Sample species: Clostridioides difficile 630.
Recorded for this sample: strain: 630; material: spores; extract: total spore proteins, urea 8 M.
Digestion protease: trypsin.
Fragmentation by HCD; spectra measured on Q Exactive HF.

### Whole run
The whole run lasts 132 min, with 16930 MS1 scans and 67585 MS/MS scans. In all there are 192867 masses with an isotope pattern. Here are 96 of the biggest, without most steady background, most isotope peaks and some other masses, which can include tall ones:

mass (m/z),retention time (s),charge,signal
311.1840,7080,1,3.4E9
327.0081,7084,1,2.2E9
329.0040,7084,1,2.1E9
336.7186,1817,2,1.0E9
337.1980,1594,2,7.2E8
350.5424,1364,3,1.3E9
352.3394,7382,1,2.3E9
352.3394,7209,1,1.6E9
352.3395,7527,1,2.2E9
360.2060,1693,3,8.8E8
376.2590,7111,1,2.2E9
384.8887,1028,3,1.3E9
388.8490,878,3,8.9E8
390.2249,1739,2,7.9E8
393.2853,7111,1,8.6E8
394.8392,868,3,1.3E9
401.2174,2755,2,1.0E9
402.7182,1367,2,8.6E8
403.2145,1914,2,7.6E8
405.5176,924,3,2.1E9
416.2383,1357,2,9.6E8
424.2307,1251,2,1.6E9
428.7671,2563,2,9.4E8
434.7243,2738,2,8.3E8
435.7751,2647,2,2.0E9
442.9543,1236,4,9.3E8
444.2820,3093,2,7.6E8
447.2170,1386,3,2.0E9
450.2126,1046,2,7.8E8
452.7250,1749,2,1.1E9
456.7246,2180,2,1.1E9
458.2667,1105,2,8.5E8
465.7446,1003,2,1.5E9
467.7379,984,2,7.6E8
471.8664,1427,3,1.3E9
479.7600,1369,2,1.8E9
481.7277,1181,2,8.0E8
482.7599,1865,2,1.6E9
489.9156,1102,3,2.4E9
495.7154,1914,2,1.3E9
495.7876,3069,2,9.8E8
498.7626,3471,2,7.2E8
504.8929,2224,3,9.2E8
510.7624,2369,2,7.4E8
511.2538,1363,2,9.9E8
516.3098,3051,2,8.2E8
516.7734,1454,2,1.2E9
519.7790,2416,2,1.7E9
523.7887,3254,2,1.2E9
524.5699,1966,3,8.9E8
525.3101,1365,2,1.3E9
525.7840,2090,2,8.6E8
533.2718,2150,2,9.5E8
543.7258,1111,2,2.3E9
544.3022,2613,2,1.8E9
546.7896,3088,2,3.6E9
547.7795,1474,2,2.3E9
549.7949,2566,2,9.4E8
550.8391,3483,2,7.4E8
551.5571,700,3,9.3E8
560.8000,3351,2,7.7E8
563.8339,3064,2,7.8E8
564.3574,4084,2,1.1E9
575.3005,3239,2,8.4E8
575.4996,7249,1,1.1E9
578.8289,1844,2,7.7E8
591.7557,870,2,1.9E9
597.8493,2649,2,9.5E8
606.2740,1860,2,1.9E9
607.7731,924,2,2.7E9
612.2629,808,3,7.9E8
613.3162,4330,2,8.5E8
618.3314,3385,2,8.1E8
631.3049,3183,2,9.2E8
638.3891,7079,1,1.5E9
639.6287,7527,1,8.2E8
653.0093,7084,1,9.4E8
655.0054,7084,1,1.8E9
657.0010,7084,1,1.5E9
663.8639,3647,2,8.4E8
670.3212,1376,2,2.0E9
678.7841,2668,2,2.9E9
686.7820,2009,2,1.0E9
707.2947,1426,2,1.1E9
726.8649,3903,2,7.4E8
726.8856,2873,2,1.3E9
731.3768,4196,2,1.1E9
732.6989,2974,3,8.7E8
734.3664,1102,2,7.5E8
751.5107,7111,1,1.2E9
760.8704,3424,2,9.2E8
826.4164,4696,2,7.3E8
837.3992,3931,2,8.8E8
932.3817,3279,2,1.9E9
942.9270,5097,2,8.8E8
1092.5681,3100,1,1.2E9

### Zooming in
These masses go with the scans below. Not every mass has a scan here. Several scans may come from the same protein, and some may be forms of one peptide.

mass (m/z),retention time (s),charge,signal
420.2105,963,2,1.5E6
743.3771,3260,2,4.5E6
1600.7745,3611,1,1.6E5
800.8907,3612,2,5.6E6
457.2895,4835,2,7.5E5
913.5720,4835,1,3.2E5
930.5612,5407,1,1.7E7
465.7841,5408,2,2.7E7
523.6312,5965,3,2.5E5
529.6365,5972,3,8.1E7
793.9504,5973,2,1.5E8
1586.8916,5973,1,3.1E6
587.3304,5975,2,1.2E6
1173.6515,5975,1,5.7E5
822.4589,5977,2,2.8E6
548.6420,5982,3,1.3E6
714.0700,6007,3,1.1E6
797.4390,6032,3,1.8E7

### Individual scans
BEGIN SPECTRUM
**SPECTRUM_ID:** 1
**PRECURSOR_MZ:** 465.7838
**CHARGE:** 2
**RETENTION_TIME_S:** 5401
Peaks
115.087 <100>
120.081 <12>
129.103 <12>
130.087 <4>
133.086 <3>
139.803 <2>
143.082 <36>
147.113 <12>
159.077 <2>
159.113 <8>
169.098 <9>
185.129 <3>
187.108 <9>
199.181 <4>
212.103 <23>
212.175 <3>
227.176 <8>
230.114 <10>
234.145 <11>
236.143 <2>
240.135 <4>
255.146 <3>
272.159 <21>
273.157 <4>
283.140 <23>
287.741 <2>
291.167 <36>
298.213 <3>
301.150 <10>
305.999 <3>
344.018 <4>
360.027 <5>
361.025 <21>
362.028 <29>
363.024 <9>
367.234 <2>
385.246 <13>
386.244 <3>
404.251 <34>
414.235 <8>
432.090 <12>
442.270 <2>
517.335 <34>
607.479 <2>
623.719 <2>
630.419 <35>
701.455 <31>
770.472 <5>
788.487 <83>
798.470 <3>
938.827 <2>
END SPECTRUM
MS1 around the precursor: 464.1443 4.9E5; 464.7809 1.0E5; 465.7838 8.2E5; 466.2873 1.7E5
Peak annotations: 147.113 y1+, 234.145 y2+, 291.167 y3+, 404.251 y4+, 517.335 y5+, 630.419 y6+, 701.455 y7+, 788.487 y8+, 143.082 b1+, 230.114 b2+, 301.150 b3+, 414.235 b4+, 129.103 y1-H2O+, 130.087 y1-NH3+, 386.244 y4-H2O+, 770.472 y8-H2O+, 212.103 b2-H2O+, 283.140 b3-H2O+, 115.087 a1+, 273.157 a3+, 159.077 internal SA, 185.129 internal AL, 199.181 internal LL-CO, 227.176 internal LL, 272.159 internal SAL, 298.213 internal ALL, 385.246 internal SALL
Proposed sequence: (+43.01)-VSALLLGSK (0.85)

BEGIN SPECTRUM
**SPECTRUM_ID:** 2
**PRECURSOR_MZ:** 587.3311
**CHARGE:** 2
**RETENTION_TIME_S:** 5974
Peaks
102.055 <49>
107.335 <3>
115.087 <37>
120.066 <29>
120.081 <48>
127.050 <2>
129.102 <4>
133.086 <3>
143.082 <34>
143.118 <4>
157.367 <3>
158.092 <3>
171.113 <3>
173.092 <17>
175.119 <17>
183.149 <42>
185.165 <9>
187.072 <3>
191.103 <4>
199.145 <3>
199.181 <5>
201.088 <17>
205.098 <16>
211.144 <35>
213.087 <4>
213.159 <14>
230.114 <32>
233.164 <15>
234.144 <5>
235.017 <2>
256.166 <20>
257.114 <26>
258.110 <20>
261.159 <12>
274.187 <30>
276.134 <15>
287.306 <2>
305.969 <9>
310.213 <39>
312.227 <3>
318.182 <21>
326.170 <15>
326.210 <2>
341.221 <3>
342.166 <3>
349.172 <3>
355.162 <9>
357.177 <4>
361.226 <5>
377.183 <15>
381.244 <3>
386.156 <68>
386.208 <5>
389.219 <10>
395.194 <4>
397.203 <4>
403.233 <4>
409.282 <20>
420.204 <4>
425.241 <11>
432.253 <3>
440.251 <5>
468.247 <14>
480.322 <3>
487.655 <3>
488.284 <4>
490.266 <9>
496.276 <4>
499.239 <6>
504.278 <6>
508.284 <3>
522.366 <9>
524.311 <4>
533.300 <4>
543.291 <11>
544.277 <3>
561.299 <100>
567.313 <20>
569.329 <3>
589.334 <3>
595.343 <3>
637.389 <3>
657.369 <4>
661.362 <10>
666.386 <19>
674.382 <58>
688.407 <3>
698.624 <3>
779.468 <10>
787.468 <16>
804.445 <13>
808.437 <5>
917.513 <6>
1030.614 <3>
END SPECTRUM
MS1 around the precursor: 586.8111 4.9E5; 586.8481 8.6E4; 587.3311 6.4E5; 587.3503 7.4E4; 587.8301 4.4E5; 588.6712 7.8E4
Peak annotations: 120.066 y1+, 191.103 y2+, 395.194 y4+, 508.284 y5+, 143.082 b2+, 258.110 b3+, 355.162 b4+, 468.247 b5+, 567.313 b6+, 666.386 b7+, 779.468 b8+, 102.055 y1-H2O+, 173.092 y2-H2O+, 377.183 y4-H2O+, 490.266 y5-H2O+, 589.334 y6-H2O+, 688.407 y7-H2O+, 115.087 a2+, 230.114 a3+, 440.251 a5+, 276.134 internal FGA, 310.213 internal PIV, 312.227 internal IVV, 318.182 internal LFG, 326.170 internal DPI, 389.219 internal LFGA, 409.282 internal PIVV, 425.241 internal DPIV, 522.366 internal PIVVL, 120.081 F immonium
Proposed sequence: AADPIVVLFGAT (0.99)

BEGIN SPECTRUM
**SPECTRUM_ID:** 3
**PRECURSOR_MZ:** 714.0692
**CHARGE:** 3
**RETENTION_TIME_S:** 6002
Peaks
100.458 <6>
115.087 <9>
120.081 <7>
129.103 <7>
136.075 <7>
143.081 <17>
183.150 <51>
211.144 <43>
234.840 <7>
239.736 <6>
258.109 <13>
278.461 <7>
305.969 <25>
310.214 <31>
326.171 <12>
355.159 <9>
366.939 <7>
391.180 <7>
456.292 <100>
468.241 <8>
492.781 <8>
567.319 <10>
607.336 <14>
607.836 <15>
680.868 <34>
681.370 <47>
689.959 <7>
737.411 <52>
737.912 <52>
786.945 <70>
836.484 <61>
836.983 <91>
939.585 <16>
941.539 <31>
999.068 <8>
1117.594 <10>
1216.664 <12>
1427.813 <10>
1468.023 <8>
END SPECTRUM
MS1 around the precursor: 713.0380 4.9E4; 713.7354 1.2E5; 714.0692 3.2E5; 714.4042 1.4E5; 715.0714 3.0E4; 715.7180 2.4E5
Peak annotations: 456.292 y4+, 492.781 y9++, 607.336 y12++, 680.868 y13++, 737.411 y14++, 786.945 y15++, 836.484 y16++, 941.539 y18++, 999.068 y19++, 143.081 b2+, 258.109 b3+, 355.159 b4+, 468.241 b5+, 567.319 b6+, 115.087 a2+, 183.150 internal PI-CO, 211.144 internal PI, 310.214 internal PIV, 326.171 internal DPI, 120.081 F immonium, 607.836 y12++ iso1, 681.370 y13++ iso1, 737.912 y14++ iso1, 836.983 y16++ iso1
Proposed sequence: AADPIVVLFGATSIGRDLAPR selected as M+1 (0.99)

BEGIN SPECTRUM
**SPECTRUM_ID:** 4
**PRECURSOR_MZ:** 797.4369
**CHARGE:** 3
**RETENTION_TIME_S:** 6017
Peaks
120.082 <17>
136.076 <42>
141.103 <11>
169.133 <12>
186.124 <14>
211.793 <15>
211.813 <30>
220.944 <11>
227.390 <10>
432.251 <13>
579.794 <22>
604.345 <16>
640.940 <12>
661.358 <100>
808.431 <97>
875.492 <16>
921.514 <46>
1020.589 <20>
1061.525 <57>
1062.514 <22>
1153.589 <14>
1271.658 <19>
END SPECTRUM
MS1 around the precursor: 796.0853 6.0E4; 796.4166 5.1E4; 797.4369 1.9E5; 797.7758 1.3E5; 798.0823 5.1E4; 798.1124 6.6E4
Peak annotations: 432.251 y4+, 604.345 y6+, 661.358 y7+, 808.431 y8+, 921.514 y9+, 1020.589 y10+, 1061.525 b10+, 579.794 b11++, 1271.658 b12+, 120.082 F immonium, 136.076 Y immonium
Proposed sequence: AAYEAIK(+57.02)AADPIVVLFGATSIGR (0.15); (+57.02)-AAYEAIKAADPIVVLFGATSIGR (0.10)
The fragments leave the site open.

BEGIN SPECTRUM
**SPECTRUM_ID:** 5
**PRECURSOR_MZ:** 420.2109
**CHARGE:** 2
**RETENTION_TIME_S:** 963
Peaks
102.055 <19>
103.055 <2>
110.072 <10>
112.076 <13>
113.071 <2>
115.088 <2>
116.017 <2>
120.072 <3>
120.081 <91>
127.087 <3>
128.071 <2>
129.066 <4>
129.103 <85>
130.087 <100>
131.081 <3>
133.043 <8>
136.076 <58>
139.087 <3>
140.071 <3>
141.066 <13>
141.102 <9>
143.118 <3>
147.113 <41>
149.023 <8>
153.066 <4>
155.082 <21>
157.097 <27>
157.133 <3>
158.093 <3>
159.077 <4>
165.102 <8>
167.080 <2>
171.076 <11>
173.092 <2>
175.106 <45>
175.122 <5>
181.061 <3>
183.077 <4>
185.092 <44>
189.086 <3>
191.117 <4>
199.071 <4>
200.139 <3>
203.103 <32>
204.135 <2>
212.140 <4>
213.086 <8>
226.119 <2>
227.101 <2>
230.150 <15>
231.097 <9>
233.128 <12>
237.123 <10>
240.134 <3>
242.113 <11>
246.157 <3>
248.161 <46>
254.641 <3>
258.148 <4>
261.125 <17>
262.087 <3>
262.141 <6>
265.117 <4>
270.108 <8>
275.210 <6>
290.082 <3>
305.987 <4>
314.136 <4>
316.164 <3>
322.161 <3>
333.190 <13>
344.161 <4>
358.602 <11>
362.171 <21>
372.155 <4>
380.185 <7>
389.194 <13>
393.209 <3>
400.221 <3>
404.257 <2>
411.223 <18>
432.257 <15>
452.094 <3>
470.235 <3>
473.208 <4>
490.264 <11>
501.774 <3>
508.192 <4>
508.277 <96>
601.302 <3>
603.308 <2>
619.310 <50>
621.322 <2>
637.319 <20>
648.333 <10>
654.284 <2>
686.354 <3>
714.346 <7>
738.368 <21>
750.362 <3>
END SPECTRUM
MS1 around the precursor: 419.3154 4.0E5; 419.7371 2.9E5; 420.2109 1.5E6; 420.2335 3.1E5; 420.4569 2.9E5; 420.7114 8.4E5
Peak annotations: 147.113 y1+, 248.161 y2+, 411.223 y3+, 508.277 y4+, 254.641 y4++, 637.319 y5+, 738.368 y6+, 203.103 b2+, 129.103 y1-H2O+, 130.087 y1-NH3+, 230.150 y2-H2O+, 393.209 y3-H2O+, 490.264 y4-H2O+, 619.310 y5-H2O+, 185.092 b2-H2O+, 314.136 b3-H2O+, 175.106 a2+, 213.086 internal TE-H2O, 227.101 internal EP, 231.097 internal TE, 233.128 internal PY-CO, 237.123 internal YT-CO, 261.125 internal PY, 265.117 internal YT, 344.161 internal PYT-H2O, 362.171 internal PYT, 102.055 E immonium, 136.076 Y immonium
Proposed sequence: TTEPYTK (0.99)

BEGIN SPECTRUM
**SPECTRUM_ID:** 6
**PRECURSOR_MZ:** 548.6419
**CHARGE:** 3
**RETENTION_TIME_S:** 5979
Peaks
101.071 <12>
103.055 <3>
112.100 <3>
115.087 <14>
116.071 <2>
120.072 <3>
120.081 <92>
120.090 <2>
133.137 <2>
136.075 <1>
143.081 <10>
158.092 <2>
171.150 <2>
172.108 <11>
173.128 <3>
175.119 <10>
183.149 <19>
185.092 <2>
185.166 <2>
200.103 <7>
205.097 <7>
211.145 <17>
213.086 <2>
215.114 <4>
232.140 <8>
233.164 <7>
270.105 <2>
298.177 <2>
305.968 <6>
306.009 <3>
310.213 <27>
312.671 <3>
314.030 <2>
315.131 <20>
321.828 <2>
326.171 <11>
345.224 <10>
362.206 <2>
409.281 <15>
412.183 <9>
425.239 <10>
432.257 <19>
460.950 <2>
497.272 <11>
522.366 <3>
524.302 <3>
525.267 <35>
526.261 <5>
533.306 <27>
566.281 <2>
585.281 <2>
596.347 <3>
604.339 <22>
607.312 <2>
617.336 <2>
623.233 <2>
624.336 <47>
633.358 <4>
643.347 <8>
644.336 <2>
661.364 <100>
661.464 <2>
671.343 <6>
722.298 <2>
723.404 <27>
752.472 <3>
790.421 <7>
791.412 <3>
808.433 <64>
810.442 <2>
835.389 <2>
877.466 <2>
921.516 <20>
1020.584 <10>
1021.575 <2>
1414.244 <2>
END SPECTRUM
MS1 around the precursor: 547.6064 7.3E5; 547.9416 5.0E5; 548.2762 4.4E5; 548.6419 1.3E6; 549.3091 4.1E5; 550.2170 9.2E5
Peak annotations: 175.119 y1+, 232.140 y2+, 345.224 y3+, 432.257 y4+, 533.306 y5+, 604.339 y6+, 661.364 y7+, 808.433 y8+, 921.516 y9+, 1020.584 y10+, 200.103 b2+, 315.131 b3+, 412.183 b4+, 525.267 b5+, 624.336 b6+, 723.404 b7+, 158.092 y1-NH3+, 215.114 y2-NH3+, 643.347 y7-H2O+, 644.336 y7-NH3+, 790.421 y8-H2O+, 791.412 y8-NH3+, 101.071 a1+, 172.108 a2+, 497.272 a5+, 183.149 internal PI-CO, 185.092 internal DP-CO, 205.097 internal FG, 211.145 internal PI, 213.086 internal DP, 310.213 internal PIV, 326.171 internal DPI, 409.281 internal PIVV, 425.239 internal DPIV, 522.366 internal PIVVL, 120.081 F immonium
Proposed sequence: (+57.02)-AADPIVVLFGATSIGR (0.70)

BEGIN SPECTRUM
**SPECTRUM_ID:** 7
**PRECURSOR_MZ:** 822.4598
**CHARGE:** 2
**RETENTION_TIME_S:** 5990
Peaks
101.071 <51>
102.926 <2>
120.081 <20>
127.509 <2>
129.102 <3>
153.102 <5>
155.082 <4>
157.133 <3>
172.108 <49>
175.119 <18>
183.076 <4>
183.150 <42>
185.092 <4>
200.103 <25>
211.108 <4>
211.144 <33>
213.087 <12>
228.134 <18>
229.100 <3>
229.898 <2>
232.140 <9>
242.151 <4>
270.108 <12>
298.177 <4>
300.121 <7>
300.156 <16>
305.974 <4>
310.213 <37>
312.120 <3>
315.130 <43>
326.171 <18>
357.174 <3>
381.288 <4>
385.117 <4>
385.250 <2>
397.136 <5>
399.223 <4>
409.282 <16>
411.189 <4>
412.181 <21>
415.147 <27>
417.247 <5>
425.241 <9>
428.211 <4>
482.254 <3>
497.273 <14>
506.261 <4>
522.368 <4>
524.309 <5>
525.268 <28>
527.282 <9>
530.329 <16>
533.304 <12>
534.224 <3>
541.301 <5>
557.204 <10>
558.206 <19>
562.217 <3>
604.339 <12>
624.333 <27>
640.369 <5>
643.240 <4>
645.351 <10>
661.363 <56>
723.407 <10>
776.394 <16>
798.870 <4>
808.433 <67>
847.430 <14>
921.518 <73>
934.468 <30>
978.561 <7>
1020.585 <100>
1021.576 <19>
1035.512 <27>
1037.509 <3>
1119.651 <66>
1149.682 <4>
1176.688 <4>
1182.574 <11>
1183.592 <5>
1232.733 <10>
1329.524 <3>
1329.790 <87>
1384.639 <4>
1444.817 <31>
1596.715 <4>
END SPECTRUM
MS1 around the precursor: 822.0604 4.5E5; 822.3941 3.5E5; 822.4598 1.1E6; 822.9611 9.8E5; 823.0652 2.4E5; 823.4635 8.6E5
Peak annotations: 175.119 y1+, 232.140 y2+, 533.304 y5+, 604.339 y6+, 661.363 y7+, 808.433 y8+, 921.518 y9+, 1020.585 y10+, 1119.651 y11+, 1232.733 y12+, 1329.790 y13+, 1444.817 y14+, 200.103 b2+, 315.130 b3+, 412.181 b4+, 525.268 b5+, 624.333 b6+, 723.407 b7+, 101.071 a1+, 172.108 a2+, 497.273 a5+, 183.150 internal PI-CO, 185.092 internal DP-CO, 211.144 internal PI, 213.087 internal DP, 310.213 internal PIV, 326.171 internal DPI, 409.282 internal PIVV, 417.247 internal VLFG, 425.241 internal DPIV, 522.368 internal PIVVL, 120.081 F immonium
Proposed sequence: (+57.02)-AADPIVVLFGATSIGR (0.75)

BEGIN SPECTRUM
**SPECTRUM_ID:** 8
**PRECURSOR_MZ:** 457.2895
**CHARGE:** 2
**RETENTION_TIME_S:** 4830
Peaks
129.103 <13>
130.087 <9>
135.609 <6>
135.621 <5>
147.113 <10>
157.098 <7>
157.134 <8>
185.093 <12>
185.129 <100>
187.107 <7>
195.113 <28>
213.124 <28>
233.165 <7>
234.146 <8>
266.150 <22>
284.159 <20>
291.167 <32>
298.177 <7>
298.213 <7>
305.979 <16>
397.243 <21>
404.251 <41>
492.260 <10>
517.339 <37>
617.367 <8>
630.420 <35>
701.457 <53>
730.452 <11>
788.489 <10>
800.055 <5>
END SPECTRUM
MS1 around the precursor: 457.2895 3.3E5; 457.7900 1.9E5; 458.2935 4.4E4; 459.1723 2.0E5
Relative to scan 1, the neutral mass is about 16.99 Da lighter. Recurring here: that scan's y1+, y2+, y3+, y4+, y5+, y6+, y7+ and y8+. Moved by the same mass: scan 1's b2+ to 213.124, b3+ to 284.159, b4+ to 397.243.
Peak annotations: 147.113 y1+, 234.146 y2+, 291.167 y3+, 404.251 y4+, 517.339 y5+, 630.420 y6+, 701.457 y7+, 788.489 y8+, 213.124 b2+, 284.159 b3+, 397.243 b4+, 129.103 y1-H2O+, 130.087 y1-NH3+, 195.113 b2-H2O+, 266.150 b3-H2O+, 185.129 a2+, 298.213 internal ALL
Proposed sequence: (+26.02)-VSALLLGSK (0.90)

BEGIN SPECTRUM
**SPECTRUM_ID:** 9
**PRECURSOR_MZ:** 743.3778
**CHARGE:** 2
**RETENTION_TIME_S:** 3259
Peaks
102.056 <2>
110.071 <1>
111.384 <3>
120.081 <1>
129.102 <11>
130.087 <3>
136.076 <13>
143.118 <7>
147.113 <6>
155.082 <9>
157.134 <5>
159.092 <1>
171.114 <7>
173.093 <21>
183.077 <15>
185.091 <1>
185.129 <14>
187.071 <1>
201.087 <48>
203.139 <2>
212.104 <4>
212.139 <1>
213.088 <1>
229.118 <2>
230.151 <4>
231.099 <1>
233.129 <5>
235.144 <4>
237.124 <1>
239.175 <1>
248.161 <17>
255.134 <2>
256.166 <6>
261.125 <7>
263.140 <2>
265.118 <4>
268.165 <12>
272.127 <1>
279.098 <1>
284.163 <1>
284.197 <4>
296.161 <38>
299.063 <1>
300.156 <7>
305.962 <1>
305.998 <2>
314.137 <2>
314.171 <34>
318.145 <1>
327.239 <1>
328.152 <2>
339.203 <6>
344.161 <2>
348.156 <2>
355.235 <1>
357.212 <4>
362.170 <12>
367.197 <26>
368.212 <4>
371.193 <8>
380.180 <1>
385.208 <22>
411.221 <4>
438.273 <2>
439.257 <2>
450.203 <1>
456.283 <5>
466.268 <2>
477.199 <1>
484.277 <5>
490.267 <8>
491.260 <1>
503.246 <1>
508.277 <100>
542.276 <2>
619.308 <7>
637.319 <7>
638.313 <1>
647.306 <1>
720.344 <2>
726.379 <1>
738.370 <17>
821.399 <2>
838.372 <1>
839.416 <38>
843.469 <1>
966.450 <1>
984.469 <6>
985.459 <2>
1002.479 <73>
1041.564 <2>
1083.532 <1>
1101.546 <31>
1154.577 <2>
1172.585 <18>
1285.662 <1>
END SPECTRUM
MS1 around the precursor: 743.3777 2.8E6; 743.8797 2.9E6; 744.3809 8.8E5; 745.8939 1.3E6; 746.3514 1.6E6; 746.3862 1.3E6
Relative to scan 5, this peptide measures about 646.33 Da heavier. Recurring here: scan 5's y1+, y2+, y3+, y4+, y5+ and y6+.
Peak annotations: 147.113 y1+, 248.161 y2+, 411.221 y3+, 508.277 y4+, 637.319 y5+, 738.370 y6+, 839.416 y7+, 1002.479 y8+, 1101.546 y9+, 1172.585 y10+, 1285.662 y11+, 201.087 b2+, 314.171 b3+, 385.208 b4+, 484.277 b5+, 129.102 y1-H2O+, 130.087 y1-NH3+, 230.151 y2-H2O+, 490.267 y4-H2O+, 619.308 y5-H2O+, 821.399 y7-H2O+, 984.469 y8-H2O+, 985.459 y8-NH3+, 1083.532 y9-H2O+, 542.276 y9-H2O++, 1154.577 y10-H2O+, 183.077 b2-H2O+, 296.161 b3-H2O+, 367.197 b4-H2O+, 466.268 b5-H2O+, 102.056 a1+, 173.093 a2+, 357.212 a4+, 456.283 a5+, 143.118 internal AV-CO, 157.134 internal AL-CO, 171.114 internal AV, 185.129 internal AL, 213.088 internal TE-H2O, 231.099 internal TE, 233.129 internal PY-CO, 235.144 internal VY-CO, 237.124 internal YT-CO, 256.166 internal ALA, 261.125 internal PY, 263.140 internal VY, 265.118 internal YT, 284.197 internal LAV, 328.152 internal TEP, 344.161 internal PYT-H2O, 355.235 internal ALAV, 362.170 internal PYT, 136.076 Y immonium
Proposed sequence: EALAVYTTEPYTK (0.99)

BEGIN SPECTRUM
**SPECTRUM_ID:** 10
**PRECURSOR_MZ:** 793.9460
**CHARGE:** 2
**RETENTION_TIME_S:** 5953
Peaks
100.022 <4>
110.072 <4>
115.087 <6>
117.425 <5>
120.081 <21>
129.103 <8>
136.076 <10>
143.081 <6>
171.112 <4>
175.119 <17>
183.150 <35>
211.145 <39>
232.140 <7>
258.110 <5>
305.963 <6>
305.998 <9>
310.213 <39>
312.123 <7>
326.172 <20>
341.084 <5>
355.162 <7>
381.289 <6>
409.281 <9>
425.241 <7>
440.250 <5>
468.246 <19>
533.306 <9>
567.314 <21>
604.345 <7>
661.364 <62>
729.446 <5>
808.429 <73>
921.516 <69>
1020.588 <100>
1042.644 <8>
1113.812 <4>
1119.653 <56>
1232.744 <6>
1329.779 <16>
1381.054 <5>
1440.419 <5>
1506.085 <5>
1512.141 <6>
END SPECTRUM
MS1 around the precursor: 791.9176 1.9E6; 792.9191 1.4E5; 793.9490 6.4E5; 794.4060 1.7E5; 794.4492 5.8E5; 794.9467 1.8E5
Relative to scan 2, this peptide measures about 413.23 Da heavier. The two peak together, so the shorter may have broken off the longer in the ion source. Shared peaks include scan 2's b2+, b3+, b4+, b5+ and b6+. Shifted by that mass: that scan's y1+ to 533.306 (y5+ here), y2+ to 604.345 (y6+ here), y4+ to 808.429 (y8+ here), y5+ to 921.516 (y9+ here).
Peak annotations: 175.119 y1+, 232.140 y2+, 533.306 y5+, 604.345 y6+, 661.364 y7+, 808.429 y8+, 921.516 y9+, 1020.588 y10+, 1119.653 y11+, 1232.744 y12+, 1329.779 y13+, 143.081 b2+, 258.110 b3+, 355.162 b4+, 468.246 b5+, 567.314 b6+, 115.087 a2+, 440.250 a5+, 171.112 internal IG, 183.150 internal PI-CO, 211.145 internal PI, 310.213 internal PIV, 326.172 internal DPI, 409.281 internal PIVV, 425.241 internal DPIV, 120.081 F immonium
Proposed sequence: AADPIVVLFGATSIGR (0.99)

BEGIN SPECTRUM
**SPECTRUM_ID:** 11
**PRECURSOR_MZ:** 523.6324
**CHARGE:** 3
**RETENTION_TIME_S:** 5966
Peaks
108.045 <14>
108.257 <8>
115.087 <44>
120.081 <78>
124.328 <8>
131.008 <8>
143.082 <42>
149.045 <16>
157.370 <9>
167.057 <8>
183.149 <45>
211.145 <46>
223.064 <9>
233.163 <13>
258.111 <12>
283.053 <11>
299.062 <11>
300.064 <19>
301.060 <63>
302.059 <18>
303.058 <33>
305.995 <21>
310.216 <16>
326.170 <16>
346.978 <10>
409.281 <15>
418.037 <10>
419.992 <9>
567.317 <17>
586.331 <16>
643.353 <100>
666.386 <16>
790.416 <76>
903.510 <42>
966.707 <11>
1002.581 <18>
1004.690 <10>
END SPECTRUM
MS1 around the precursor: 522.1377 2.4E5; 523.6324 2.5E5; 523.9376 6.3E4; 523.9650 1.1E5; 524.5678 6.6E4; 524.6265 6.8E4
Peak annotations: 586.331 y6+, 643.353 y7+, 790.416 y8+, 903.510 y9+, 1002.581 y10+, 143.082 b2+, 258.111 b3+, 567.317 b6+, 666.386 b7+, 115.087 a2+, 183.149 internal PI-CO, 211.145 internal PI, 310.216 internal PIV, 409.281 internal PIVV, 120.081 F immonium
Proposed sequence: AADPIVVLFGATS(-18.01)IGR (0.20); AADPIVVLFGAT(-18.01)SIGR (0.15)
The fragments leave the site open.

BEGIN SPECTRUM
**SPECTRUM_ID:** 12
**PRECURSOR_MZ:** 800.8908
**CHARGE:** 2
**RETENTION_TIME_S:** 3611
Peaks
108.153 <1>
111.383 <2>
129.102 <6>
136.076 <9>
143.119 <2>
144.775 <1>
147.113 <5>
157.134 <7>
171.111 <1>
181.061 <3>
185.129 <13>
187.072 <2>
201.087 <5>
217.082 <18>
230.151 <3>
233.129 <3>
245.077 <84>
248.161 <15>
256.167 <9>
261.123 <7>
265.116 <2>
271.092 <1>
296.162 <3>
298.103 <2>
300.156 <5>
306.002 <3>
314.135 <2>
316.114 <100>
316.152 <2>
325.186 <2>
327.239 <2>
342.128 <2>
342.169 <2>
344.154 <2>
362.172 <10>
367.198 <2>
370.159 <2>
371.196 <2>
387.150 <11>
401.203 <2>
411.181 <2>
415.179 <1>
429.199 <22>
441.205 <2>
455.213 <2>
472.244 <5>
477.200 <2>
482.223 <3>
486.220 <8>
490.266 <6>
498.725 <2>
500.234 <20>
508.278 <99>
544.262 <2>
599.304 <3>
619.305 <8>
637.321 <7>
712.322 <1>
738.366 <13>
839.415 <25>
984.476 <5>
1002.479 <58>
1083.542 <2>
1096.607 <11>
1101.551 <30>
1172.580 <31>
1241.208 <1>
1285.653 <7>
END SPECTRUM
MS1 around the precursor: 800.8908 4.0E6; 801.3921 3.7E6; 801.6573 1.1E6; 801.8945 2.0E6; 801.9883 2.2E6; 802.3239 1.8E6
Relative to scan 9, the neutral mass is about 115.03 Da heavier. Recurring here: scan 9's y2+, y4+, y5+, y6+, y7+, y8+, y9+ and y10+. Moved by the same mass: scan 9's b2+ to 316.114 (b3+ here), b3+ to 429.199 (b4+ here), b4+ to 500.234 (b5+ here), b5+ to 599.304 (b6+ here).
Peak annotations: 147.113 y1+, 248.161 y2+, 508.278 y4+, 637.321 y5+, 738.366 y6+, 839.415 y7+, 1002.479 y8+, 1101.551 y9+, 1172.580 y10+, 245.077 b2+, 316.114 b3+, 429.199 b4+, 500.234 b5+, 599.304 b6+, 129.102 y1-H2O+, 230.151 y2-H2O+, 490.266 y4-H2O+, 619.305 y5-H2O+, 984.476 y8-H2O+, 1083.542 y9-H2O+, 298.103 b3-H2O+, 482.223 b5-H2O+, 217.082 a2+, 401.203 a4+, 472.244 a5+, 143.119 internal AV-CO, 157.134 internal AL-CO, 171.111 internal AV, 185.129 internal AL, 201.087 internal EA, 233.129 internal PY-CO, 256.167 internal ALA, 261.123 internal PY, 265.116 internal YT, 362.172 internal PYT, 136.076 Y immonium
Proposed sequence: DEALAVYTTEPYTK (0.99)

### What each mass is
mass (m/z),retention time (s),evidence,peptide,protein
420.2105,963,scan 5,TTEPYTK,etfA3
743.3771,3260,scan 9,EALAVYTTEPYTK,etfA3
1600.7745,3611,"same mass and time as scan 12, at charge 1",DEALAVYTTEPYTK,etfA3
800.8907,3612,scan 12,DEALAVYTTEPYTK,etfA3
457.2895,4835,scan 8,(+26.02)-VSALLLGSK,etfA3
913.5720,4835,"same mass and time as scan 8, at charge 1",(+26.02)-VSALLLGSK,etfA3
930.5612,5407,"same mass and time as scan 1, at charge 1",(+43.01)-VSALLLGSK,etfA3
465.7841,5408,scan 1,(+43.01)-VSALLLGSK,etfA3
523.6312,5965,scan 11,AADPIVVLFGATS(-18.01)IGR (only a guess),"etfA3, if the peptide is right"
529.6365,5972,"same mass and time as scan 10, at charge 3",AADPIVVLFGATSIGR,etfA3
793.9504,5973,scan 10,AADPIVVLFGATSIGR,etfA3
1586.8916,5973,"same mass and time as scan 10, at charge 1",AADPIVVLFGATSIGR,etfA3
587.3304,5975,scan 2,AADPIVVLFGAT,etfA3
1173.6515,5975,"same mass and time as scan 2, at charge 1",AADPIVVLFGAT,etfA3
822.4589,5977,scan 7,(+57.02)-AADPIVVLFGATSIGR (uncertain),"etfA3, if the peptide is right"
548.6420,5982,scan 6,(+57.02)-AADPIVVLFGATSIGR (uncertain),"etfA3, if the peptide is right"
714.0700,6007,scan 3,AADPIVVLFGATSIGRDLAPR selected as M+1,etfA3
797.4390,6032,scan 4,AAYEAIK(+57.02)AADPIVVLFGATSIGR (only a guess),"etfA3, if the peptide is right"

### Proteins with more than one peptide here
- Scans 1, 2, 3, 5, 8, 9, 10 and 12: 7 peptides of Electron transfer flavoprotein subunit alpha (etfA3, Q18AQ5). These scans cover residues 37-45, 66-79 and 87-107 of its 336 residues. Scans 4, 6, 7 and 11 may belong here too.